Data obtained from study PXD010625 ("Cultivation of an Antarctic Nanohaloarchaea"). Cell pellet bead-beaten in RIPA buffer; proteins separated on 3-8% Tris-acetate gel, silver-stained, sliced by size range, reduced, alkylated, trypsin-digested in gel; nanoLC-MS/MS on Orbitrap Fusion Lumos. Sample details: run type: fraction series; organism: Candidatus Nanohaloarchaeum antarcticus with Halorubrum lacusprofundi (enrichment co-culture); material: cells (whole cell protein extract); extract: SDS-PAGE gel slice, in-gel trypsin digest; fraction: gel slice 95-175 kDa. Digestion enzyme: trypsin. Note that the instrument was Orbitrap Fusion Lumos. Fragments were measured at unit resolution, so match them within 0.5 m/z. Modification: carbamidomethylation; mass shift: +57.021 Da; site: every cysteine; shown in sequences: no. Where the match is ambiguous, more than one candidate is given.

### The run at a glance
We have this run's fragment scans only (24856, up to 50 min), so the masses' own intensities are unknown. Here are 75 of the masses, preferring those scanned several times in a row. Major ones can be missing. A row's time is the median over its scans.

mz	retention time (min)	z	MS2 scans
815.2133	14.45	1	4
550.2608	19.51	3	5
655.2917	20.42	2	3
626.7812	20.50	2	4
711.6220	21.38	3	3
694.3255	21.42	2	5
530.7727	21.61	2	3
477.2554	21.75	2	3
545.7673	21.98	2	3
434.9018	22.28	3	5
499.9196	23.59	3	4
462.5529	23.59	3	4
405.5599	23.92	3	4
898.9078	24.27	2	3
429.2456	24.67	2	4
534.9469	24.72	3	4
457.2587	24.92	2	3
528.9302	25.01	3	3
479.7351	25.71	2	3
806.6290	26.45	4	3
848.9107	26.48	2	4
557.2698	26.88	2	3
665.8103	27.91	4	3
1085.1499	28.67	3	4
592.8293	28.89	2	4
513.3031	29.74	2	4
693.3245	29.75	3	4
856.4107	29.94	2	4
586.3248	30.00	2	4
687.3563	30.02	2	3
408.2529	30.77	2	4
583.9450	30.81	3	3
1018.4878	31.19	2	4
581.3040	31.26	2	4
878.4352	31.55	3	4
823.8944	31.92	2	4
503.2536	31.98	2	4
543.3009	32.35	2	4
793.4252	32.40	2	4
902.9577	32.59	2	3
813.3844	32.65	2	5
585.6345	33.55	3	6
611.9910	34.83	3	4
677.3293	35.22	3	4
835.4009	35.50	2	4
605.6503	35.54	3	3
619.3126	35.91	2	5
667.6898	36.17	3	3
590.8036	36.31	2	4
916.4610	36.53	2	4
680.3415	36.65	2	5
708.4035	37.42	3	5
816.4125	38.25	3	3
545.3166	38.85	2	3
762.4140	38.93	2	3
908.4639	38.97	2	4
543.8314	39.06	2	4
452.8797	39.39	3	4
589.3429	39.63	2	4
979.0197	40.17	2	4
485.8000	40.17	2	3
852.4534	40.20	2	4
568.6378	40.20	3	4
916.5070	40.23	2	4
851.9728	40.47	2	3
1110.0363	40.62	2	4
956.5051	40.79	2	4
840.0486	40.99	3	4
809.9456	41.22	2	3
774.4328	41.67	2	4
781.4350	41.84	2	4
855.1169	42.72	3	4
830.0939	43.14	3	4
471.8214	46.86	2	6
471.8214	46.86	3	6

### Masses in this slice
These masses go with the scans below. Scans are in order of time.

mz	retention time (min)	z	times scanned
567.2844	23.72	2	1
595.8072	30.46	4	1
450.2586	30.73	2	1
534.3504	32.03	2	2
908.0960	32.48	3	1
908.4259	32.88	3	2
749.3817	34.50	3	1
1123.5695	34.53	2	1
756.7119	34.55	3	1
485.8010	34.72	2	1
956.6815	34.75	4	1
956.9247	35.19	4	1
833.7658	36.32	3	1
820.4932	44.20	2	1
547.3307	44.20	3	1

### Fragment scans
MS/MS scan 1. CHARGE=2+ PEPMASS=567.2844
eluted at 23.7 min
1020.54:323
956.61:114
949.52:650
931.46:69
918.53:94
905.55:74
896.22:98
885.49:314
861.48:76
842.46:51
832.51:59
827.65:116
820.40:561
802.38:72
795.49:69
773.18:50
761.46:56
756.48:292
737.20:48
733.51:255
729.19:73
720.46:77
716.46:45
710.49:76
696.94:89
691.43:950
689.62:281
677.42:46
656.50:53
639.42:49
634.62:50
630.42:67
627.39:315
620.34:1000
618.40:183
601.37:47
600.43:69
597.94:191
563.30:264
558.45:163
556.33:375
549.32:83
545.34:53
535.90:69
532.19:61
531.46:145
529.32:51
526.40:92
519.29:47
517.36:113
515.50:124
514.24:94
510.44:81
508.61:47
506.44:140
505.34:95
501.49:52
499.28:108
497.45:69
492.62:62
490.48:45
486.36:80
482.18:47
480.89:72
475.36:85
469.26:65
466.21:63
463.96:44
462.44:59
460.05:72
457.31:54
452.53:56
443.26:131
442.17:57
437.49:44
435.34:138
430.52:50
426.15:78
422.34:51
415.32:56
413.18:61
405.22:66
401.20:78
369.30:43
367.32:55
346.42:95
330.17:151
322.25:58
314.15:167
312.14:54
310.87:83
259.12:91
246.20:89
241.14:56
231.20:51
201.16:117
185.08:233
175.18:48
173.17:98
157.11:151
Matched peaks: 620.34 is y6, 691.43 is y7, 949.52 is y9, 820.40 is y8, 1020.54 is y10, 563.30 is y5, 185.08 is b2, 314.15 is b3, 558.45 is precursor-18^2, 157.11 is y1-18 or a2, 506.44 is y4, 435.34 is y3, 443.26 is b4, 346.42 is y7^2, 514.24 is b5, 475.36 is y9^2, 310.87 is y6^2, 802.38 is y8-18, 322.25 is y2, 415.32 is a4, 545.34 is y5-18, 175.18 is y1
Hits:
1. LAEEAGGAIM(+15.99)R [0.99]

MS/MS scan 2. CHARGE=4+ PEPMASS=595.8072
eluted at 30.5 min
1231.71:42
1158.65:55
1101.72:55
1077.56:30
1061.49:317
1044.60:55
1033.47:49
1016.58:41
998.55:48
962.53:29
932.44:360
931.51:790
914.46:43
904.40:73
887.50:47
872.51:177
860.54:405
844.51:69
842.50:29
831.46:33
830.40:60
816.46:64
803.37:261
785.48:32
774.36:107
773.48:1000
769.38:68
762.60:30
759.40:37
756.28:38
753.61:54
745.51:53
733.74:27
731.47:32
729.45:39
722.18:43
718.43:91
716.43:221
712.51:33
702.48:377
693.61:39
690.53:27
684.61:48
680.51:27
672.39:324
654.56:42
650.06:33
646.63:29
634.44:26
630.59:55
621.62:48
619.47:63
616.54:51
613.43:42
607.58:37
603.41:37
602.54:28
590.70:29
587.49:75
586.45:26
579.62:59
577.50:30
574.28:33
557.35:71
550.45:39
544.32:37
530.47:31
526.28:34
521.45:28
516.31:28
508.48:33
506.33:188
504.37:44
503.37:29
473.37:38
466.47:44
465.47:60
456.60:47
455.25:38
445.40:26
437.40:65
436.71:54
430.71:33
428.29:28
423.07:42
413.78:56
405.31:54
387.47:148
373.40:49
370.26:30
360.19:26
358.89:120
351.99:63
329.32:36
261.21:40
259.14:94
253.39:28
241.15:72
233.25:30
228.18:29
Matched peaks: none
Hits: not identified

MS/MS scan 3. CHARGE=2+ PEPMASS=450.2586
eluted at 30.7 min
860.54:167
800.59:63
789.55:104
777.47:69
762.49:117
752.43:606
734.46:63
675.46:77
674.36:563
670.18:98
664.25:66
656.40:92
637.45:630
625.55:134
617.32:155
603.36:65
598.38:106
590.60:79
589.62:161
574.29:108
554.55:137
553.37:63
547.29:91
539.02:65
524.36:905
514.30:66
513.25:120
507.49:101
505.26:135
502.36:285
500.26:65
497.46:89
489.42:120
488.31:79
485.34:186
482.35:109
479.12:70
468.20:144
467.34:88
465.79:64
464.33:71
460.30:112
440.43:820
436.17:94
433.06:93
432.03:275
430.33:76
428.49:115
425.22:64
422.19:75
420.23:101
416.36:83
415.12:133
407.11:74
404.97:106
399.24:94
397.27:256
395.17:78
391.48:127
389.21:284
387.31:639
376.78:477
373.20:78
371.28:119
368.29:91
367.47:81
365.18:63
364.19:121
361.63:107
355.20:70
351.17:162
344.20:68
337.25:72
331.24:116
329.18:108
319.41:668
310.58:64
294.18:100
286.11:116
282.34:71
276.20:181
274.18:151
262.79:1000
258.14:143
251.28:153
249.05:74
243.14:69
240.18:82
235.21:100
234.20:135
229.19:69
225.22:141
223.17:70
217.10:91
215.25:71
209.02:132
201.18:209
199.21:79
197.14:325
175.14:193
Matched peaks: 262.79 is y4^2, 524.36 is y4, 319.41 is y5^2, 387.31 is y3, 637.45 is y5, 752.43 is y6, 376.78 is y6^2, 175.14 is y1, 274.18 is y2, 513.25 is b4, 734.46 is y6-18
Hits:
1. FDLHIVR [0.99]

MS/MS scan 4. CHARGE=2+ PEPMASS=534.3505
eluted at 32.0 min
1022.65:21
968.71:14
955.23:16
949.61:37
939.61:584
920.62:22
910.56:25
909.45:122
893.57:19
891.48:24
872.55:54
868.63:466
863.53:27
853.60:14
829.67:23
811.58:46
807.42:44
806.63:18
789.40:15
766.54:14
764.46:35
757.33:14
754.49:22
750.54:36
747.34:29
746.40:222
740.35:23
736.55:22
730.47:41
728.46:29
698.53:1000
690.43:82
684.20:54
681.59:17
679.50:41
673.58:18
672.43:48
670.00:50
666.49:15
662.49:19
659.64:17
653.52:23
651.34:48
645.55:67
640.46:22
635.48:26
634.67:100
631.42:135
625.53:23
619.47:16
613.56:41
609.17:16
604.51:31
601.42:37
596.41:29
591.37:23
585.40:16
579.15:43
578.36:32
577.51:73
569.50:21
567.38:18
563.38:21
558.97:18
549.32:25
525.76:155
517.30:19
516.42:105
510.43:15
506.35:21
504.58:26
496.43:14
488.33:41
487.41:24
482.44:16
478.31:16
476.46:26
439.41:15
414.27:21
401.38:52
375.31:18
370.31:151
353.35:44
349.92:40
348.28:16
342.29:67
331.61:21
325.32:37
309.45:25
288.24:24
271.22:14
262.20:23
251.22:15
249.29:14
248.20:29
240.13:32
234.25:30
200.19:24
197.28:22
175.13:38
Matched peaks: 698.53 is y6, 939.61 is y9, 868.63 is y8, 370.31 is b4, 342.29 is a4, 811.58 is y7, 353.35 is b4-17, 488.33 is y4, 175.13 is y1, 601.42 is y5, 240.13 is b3-17, 200.19 is b2, 262.20 is y2, 563.38 is b6-17
Hits:
1. KAGLPILLSR [0.99]

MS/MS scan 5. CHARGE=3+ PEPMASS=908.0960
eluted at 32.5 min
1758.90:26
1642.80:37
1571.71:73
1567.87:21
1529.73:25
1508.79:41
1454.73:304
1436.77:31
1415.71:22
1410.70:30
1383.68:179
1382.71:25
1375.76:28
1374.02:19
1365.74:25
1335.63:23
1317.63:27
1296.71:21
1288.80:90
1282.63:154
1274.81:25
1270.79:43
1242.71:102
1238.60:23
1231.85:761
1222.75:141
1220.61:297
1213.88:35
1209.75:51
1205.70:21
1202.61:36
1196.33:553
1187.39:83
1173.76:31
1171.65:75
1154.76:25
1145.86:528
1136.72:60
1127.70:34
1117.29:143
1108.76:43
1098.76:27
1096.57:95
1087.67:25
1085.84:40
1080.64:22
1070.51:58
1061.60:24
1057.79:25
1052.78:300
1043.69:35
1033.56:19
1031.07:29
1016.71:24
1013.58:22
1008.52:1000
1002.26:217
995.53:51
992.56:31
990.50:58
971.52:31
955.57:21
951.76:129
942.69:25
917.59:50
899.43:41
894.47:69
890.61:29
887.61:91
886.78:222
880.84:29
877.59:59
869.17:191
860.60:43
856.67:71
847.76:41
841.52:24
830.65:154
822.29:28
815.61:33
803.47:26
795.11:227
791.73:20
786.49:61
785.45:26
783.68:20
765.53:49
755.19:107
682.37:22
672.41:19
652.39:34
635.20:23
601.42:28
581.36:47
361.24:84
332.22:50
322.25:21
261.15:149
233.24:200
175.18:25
Matched peaks: 1008.52 is y8, 1231.85 is y22^2, 1196.33 is y21^2, 1145.86 is y20^2, 1052.78 is y18^2, 1220.61 is y10, 795.11 is y13^2, 886.78 is y15^2, 1002.26 is y17^2, 233.24 is a2, 830.65 is y14^2, 261.15 is b2, 1117.29 is y19^2 or b21^2, 1222.75 is y22-18^2, 951.76 is y16^2, 361.24 is y2, 894.47 is y7-17, 990.50 is y8-18, 332.22 is b3, 1642.80 is y14-17, 1202.61 is y10-18, 601.42 is b6-18, 1317.63 is y11-18, 803.47 is b8-18, 175.18 is y1, 1274.81 is b23^2, 1335.63 is y11
Hits:
1. FLATGETTELAPRDPDPNGSYEWR [0.99]

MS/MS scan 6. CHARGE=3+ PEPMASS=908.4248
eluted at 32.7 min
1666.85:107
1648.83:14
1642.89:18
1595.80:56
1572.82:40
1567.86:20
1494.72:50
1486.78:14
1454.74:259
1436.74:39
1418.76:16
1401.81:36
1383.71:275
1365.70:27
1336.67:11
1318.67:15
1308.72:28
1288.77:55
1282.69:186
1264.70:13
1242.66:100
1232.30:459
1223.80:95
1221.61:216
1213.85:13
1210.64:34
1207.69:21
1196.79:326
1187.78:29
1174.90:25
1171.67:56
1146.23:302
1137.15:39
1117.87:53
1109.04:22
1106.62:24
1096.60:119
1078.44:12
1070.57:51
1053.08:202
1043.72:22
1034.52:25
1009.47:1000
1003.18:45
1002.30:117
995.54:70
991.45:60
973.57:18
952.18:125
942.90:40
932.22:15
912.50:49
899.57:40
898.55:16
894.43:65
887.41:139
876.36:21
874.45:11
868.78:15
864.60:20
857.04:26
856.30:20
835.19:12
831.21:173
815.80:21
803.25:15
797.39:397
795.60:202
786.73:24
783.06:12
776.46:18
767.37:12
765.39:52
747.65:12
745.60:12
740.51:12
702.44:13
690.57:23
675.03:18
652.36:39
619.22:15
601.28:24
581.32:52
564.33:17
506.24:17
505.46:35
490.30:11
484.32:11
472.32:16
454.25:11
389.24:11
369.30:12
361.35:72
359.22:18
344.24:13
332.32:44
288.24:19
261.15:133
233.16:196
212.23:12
Compared with scan 5, the neutral mass is about 0.99 Da heavier. Shared peaks include scan 5's y2, y13^2, y16^2, y17^2, y18^2, y20^2, y21^2 and y22^2.
Matched peaks: 1009.47 is y8, 1232.30 is y22^2, 797.39 is y6, 1196.79 is y21^2, 1146.23 is y20^2, 1221.61 is y10, 1053.08 is y18^2, 795.60 is y13^2, 233.16 is a2, 831.21 is y14^2, 887.41 is y15^2, 261.15 is b2, 952.18 is y16^2, 1002.30 is y17^2, 1223.80 is y22-17^2, 361.35 is y2, 894.43 is y7-18, 991.45 is y8-18, 1288.77 is y23^2, 912.50 is y7, 332.32 is b3, 1137.15 is y20-18^2, 505.46 is y8^2, 601.28 is b6-18
Hits:
1. FLATGETTELAPRDPDPN(+0.98)GSYEWR [0.99]

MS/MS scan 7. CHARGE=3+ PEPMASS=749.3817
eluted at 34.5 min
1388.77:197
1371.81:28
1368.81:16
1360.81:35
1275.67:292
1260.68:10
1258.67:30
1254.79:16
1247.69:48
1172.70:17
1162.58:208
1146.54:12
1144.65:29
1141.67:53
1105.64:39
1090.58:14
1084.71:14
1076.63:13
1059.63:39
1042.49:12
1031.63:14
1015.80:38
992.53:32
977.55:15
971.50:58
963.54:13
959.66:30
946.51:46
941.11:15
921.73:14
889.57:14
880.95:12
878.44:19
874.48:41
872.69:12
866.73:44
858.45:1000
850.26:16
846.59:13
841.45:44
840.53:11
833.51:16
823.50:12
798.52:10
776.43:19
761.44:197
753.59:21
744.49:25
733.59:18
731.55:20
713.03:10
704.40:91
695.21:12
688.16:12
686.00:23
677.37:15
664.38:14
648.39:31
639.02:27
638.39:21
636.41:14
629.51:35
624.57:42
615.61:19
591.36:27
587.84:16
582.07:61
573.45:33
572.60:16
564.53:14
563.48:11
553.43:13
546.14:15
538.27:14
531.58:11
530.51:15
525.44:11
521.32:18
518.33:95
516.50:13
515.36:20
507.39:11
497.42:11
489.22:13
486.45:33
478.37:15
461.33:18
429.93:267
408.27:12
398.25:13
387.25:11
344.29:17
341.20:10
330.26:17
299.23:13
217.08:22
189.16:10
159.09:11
Matched peaks: 858.45 is y8, 1275.67 is b12, 429.93 is y8^2, 1162.58 is b11, 1388.77 is b13, 761.44 is y7, 518.33 is y5, 704.40 is y6, 582.07 is b11^2, 971.50 is y9, 1141.67 is y11, 841.45 is y8-17, 866.73 is y16^2, 1105.64 is b10, 1015.80 is y19^2, 629.51 is b12-18^2, 486.45 is y9^2, 992.53 is b9, 1258.67 is b12-17, 1144.65 is b11-18, 1371.81 is b13-17, 686.00 is b13-18^2, 217.08 is b2, 638.39 is b12^2, 753.59 is y14^2
Hits:
1. SELGQPEHNLGLLPGWGGTQR [0.99]

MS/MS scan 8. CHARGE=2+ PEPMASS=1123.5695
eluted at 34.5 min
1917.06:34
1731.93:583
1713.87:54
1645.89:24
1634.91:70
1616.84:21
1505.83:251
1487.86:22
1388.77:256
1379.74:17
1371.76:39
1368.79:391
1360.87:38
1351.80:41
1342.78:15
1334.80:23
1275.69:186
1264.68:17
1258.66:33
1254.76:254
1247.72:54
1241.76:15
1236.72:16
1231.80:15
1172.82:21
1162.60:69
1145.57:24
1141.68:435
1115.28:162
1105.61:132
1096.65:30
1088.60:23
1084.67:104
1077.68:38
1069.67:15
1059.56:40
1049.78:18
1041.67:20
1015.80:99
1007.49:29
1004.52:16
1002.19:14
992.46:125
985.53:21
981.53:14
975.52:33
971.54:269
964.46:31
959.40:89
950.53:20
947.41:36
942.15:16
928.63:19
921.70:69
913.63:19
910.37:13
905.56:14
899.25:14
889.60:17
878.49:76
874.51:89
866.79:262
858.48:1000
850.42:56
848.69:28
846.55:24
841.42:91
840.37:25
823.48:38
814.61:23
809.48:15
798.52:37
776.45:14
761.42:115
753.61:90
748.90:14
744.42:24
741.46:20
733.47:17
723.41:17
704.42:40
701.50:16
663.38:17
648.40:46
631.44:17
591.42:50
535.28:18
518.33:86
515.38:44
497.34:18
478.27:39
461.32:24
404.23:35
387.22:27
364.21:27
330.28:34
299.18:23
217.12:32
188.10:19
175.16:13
Same neutral mass as scan 7, in a different charge state and at about the same time. Recurring here: scan 7's y6, y7, y8, y9, y11, y14^2, y16^2 and y19^2.
Matched peaks: 858.48 is y8, 1731.93 is y16, 1141.68 is y11, 1368.79 is y13, 971.54 is y9, 866.79 is y16^2, 1388.77 is b13, 1254.76 is y12, 1505.83 is y14, 1275.69 is b12, 1105.61 is b10, 992.46 is b9, 761.42 is y7, 1084.67 is y10, 1015.80 is y19^2, 841.42 is y8-17, 753.61 is y14^2, 959.40 is y18^2, 518.33 is y5, 878.49 is b8, 1634.91 is y15, 1162.60 is b11, 850.42 is a8, 1247.72 is a12, 1713.87 is y16-18, 515.38 is b5, 1351.80 is y13-17, 704.42 is y6, 1371.76 is b13-17, 1360.87 is a13, 1077.68 is a10, 404.23 is y3, 1917.06 is y18, 330.28 is b3, 975.52 is b9-17, 1258.66 is b12-17, 217.12 is b2, 964.46 is a9, 840.37 is y8-18, 461.32 is y4, 1145.57 is b11-17, 1088.60 is b10-17, 1487.86 is y14-18, 1616.84 is y15-18, 723.41 is b7-18, 1236.72 is y12-18, 175.16 is y1
Hits:
1. SELGQPEHNLGLLPGWGGTQR [0.99]

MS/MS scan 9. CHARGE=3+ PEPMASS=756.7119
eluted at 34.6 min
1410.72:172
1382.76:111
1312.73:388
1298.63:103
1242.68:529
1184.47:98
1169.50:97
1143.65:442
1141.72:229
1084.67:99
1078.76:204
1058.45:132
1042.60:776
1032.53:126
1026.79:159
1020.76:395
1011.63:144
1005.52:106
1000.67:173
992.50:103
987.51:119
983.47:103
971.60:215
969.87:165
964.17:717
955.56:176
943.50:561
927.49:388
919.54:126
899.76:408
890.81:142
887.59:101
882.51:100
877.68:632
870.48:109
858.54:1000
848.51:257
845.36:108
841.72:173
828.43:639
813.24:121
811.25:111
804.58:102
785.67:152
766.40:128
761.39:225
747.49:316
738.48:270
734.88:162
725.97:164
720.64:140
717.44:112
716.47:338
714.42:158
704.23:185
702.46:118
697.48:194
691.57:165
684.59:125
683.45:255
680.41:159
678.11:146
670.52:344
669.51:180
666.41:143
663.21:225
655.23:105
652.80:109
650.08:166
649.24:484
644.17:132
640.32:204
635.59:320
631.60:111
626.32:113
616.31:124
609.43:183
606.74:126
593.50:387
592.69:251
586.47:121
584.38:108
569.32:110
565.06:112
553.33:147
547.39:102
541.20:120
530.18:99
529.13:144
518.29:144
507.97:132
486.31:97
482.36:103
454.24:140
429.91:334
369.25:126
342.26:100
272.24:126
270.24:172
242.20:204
Relative to scan 8, this peptide measures about 21.99 Da heavier. Shared peaks include scan 8's y5, y7, y8, y9, y10 and y11. Moved by the same mass, divided by the ion's charge: scan 8's b11 to 1184.47, b13 to 1410.72, y16^2 to 877.68, y19^2 to 1026.79.
Matched peaks: 858.54 is y8, 877.68 is y16^2, 649.24 is b12^2, 429.91 is y8^2, 1141.72 is y11, 761.39 is y7, 971.60 is y9, 1410.72 is b13, 1026.79 is y19^2, 518.29 is y5, 507.97 is b9^2, 369.25 is b4-18, 983.47 is b19^2, 882.51 is b8-18, 1084.67 is y10, 1184.47 is b11
Hits:
1. SELGQPEHNLGLLPGWGGTQR with a sodium ion in place of a proton (+21.982 Da); the site is not settled [0.90]

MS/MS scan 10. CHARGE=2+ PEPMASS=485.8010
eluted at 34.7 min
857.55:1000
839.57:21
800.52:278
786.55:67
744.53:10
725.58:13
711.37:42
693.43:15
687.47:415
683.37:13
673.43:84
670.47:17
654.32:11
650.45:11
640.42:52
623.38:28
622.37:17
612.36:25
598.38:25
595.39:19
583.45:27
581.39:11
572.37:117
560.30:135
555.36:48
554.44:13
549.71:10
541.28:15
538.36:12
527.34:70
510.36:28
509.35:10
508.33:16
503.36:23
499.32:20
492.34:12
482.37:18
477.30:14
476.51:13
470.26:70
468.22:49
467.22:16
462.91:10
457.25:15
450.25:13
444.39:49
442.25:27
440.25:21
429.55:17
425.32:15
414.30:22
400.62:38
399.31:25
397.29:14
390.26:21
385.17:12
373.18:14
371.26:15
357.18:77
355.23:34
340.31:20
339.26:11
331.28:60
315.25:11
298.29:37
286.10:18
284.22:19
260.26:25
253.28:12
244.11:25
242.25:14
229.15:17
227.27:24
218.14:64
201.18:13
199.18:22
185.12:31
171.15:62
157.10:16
Matched peaks: 857.55 is y8, 687.47 is y6, 800.52 is y7, 572.37 is y5, 527.34 is b5, 218.14 is y2, 171.15 is b2, 331.28 is y3, 640.42 is b6, 444.39 is y4, 555.36 is y5-17, 623.38 is b6-17, 510.36 is b5-17, 612.36 is a6, 399.31 is b4, 839.57 is y8-18, 499.32 is a5
Hits:
1. LGLDQLIAK [0.98]

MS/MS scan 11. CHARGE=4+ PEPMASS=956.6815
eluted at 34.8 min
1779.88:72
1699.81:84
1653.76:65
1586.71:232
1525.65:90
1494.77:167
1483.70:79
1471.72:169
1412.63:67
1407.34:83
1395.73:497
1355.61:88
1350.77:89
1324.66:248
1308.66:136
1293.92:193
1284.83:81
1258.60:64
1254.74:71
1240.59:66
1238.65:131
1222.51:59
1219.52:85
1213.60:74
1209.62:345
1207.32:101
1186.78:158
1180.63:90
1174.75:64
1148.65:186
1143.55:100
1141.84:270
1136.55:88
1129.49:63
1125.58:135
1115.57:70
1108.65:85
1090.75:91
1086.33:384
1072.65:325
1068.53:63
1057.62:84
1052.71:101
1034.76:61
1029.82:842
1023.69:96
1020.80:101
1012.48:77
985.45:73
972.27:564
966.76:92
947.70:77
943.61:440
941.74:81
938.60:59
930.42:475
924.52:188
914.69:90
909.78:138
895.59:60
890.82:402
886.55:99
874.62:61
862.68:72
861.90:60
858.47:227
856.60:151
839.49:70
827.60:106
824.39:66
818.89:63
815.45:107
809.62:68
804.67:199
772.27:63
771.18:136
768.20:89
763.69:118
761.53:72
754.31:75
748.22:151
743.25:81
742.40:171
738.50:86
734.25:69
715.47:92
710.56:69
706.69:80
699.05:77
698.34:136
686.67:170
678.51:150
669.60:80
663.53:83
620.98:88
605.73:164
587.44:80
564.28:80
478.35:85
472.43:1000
Matched peaks: 472.43 is y4, 1029.82 is y19^2, 972.27 is y18^2, 1395.73 is y13, 943.61 is y9, 890.82 is y17^2, 1086.33 is y20^2, 1209.62 is y11, 1072.65 is y10, 1324.66 is y12, 804.67 is y15^2, 1293.92 is y24^2, 1494.77 is y14, 748.22 is y14^2, 1125.58 is b11, 1238.65 is b12, 763.69 is b15^2, 815.45 is y7, 827.60 is b16^2, 1052.71 is y29^3, 886.55 is y8, 1525.65 is b15, 1284.83 is y24-18^2, 941.74 is b18^2, 587.44 is y5, 1779.88 is y17, 1653.76 is b16
Hits:
1. LGPNGDDFGHDLGDDQIDYGDLVADHEGAEVDPVTR [0.99]

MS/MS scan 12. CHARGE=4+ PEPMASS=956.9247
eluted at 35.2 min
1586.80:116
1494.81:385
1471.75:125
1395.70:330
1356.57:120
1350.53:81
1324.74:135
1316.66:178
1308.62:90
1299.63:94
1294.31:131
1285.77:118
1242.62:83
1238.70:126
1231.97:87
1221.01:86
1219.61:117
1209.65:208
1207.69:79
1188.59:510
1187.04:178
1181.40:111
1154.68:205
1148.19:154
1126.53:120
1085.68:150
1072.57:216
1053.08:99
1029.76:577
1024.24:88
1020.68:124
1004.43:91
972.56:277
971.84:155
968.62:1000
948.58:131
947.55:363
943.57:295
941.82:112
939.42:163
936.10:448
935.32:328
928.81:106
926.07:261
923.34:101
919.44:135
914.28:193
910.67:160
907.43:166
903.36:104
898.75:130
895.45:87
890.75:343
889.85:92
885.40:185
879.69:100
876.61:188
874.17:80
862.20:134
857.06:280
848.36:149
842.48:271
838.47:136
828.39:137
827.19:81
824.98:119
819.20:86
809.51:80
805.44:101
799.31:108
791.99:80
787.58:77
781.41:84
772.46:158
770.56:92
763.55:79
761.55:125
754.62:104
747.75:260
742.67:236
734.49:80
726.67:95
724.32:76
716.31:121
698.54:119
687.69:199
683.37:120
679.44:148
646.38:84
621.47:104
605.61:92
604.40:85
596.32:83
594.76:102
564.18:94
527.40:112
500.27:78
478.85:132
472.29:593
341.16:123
Against scan 11, this peptide measures about 0.97 Da heavier. Shared peaks include scan 11's y9, y10, y11, y12, y13, y14, y17^2 and y19^2.
Matched peaks: 472.29 is y4, 1029.76 is y19^2, 1494.81 is y14, 890.75 is y17^2, 1395.70 is y13, 943.57 is y9, 1072.57 is y10, 1209.65 is y11, 1324.74 is y12, 1126.53 is b11, 698.54 is y13^2, 1299.63 is b25-18^2, 1308.62 is b25^2, 1207.69 is y22^2, 724.32 is y20^3
Hits:
1. LGPN(+0.98)GDDFGHDLGDDQIDYGDLVADHEGAEVDPVTR [0.90]

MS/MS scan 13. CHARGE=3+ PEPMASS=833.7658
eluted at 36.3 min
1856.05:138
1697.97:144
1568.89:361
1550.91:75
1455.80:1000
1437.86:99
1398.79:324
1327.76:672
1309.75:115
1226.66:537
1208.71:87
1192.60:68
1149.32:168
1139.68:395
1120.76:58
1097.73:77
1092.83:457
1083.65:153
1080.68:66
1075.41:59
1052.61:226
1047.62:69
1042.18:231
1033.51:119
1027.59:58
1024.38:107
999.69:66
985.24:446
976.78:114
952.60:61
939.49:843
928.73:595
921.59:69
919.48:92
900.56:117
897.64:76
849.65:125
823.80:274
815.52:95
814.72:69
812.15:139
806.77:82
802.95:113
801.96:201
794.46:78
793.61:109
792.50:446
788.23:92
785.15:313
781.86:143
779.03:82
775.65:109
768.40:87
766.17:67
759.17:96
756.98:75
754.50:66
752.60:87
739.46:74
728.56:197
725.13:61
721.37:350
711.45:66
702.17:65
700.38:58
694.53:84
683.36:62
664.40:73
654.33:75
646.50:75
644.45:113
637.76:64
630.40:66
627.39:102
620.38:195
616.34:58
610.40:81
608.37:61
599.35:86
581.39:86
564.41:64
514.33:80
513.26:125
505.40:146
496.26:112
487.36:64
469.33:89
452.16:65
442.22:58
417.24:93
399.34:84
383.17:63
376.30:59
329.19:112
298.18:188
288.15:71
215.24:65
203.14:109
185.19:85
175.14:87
Matched peaks: 1455.80 is y14, 939.49 is y8, 1327.76 is y12, 928.73 is y18^2, 1226.66 is y11, 1092.83 is y21^2, 792.50 is y7, 985.24 is y19^2, 1139.68 is y10, 1568.89 is y15, 721.37 is y6, 1398.79 is y13, 785.15 is y15^2, 1042.18 is y20^2, 1052.61 is y9, 728.56 is y14^2, 620.38 is y5, 298.18 is b3-18, 1149.32 is y22^2, 1083.65 is b11-18 or y21-18^2, 505.40 is y4, 1697.97 is y16, 1856.05 is y18, 513.26 is b5-18, 849.65 is y16^2, 1309.75 is y12-18, 644.45 is b6, 793.61 is y7 M+1, 203.14 is b2, 627.39 is b6-17, 417.24 is b4, 919.48 is y18-18^2, 175.14 is a2, 1208.71 is y11-18, 185.19 is b2-18, 399.34 is b4-18, 1550.91 is y15-18, 664.40 is y12^2, 921.59 is y8-18, 487.36 is y4-18, 683.36 is b7-18, 376.30 is y3, 1027.59 is b10-17
Hits:
1. TTITNLGTELGATSSIFATDEKTK [0.99]

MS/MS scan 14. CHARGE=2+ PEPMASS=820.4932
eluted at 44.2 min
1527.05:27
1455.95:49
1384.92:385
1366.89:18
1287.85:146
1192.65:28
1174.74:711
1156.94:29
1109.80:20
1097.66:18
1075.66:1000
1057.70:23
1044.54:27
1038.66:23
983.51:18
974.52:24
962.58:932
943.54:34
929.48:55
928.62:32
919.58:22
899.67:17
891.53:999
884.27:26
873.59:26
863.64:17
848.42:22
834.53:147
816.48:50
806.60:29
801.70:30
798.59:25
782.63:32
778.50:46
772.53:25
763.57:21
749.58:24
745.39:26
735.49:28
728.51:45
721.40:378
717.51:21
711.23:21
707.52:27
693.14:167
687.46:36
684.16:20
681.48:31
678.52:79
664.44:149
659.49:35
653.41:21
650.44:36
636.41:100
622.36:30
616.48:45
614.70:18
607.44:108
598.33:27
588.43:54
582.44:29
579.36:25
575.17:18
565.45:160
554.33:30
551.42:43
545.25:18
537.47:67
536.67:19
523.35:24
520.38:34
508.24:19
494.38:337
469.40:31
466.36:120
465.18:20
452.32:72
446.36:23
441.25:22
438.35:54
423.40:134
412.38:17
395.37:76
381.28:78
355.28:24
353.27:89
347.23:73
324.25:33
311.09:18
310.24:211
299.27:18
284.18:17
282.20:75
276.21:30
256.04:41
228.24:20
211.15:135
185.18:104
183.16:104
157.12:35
Matched peaks: 1075.66 is y11, 891.53 is y9, 962.58 is y10, 1174.74 is y12, 1384.92 is y14, 721.40 is y7, 494.38 is y4, 693.14 is y14^2, 565.45 is b6, 664.44 is y6, 834.53 is y8, 1287.85 is y13, 466.36 is b5, 607.44 is y5, 185.18 is b2, 353.27 is b4, 678.52 is b7, 347.23 is y3, 537.47 is a6, 438.35 is a5, 816.48 is y8-18, 1455.95 is y15, 728.51 is y15^2, 650.44 is a7, 157.12 is a2, 276.21 is y2, 806.60 is b9, 1527.05 is y16, 873.59 is y9-18, 749.58 is b8, 446.36 is y9^2, 1057.70 is y11-18, 919.58 is b10, 228.24 is a3, 1366.89 is y14-18
Hits:
1. LAAPIVLAGLGGIFAEK [0.99]

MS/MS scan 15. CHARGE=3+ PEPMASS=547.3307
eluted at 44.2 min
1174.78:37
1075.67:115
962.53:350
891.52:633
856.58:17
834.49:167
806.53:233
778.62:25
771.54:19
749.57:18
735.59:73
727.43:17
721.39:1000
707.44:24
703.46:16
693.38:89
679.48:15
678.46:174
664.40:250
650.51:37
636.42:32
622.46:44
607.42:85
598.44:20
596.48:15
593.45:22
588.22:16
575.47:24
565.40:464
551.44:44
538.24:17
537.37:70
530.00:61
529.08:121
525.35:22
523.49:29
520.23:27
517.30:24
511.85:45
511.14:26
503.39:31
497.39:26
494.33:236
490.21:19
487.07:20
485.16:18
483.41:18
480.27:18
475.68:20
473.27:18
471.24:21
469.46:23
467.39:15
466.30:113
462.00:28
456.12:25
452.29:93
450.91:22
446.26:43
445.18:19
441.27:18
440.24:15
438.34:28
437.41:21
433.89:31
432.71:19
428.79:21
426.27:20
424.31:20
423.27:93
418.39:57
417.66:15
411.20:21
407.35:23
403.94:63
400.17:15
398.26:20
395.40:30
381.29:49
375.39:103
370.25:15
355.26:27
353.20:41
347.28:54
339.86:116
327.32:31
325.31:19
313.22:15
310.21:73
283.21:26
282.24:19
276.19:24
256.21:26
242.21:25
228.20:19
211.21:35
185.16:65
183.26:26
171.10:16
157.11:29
Same neutral mass as scan 14, at another charge and at about the same time. Recurring here: that scan's y7, y8, y9, y9^2, y10, y11, y12 and y14^2.
Matched peaks: 721.39 is y7, 891.52 is y9, 565.40 is b6, 962.53 is y10, 664.40 is y6, 494.33 is y4, 806.53 is b9, 678.46 is b7, 834.49 is y8, 339.86 is b7^2, 1075.67 is y11, 466.30 is b5, 375.39 is b8^2, 693.38 is y14^2, 607.42 is y5, 185.16 is b2, 403.94 is b9^2, 347.28 is y3, 446.26 is y9^2, 353.20 is b4, 650.51 is a7, 1174.78 is y12, 157.11 is a2, 256.21 is b3, 517.30 is b12^2, 276.19 is y2, 467.39 is b5 M+1, 679.48 is b7 M+1
Hits:
1. LAAPIVLAGLGGIFAEK [0.99]

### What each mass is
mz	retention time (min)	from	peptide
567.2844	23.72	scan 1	LAEEAGGAIM(+15.99)R
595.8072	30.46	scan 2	no label
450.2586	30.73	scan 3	FDLHIVR
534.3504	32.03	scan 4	KAGLPILLSR
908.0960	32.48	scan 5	FLATGETTELAPRDPDPNGSYEWR
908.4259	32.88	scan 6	FLATGETTELAPRDPDPN(+0.98)GSYEWR
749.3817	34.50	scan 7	SELGQPEHNLGLLPGWGGTQR
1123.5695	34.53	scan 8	SELGQPEHNLGLLPGWGGTQR
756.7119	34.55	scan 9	SELGQPEHNLGLLPGWGGTQR with a sodium ion in place of a proton (+21.982 Da); the site is not settled
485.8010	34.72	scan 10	LGLDQLIAK
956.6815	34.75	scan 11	LGPNGDDFGHDLGDDQIDYGDLVADHEGAEVDPVTR
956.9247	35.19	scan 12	LGPN(+0.98)GDDFGHDLGDDQIDYGDLVADHEGAEVDPVTR
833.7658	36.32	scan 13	TTITNLGTELGATSSIFATDEKTK
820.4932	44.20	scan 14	LAAPIVLAGLGGIFAEK
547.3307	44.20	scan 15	LAAPIVLAGLGGIFAEK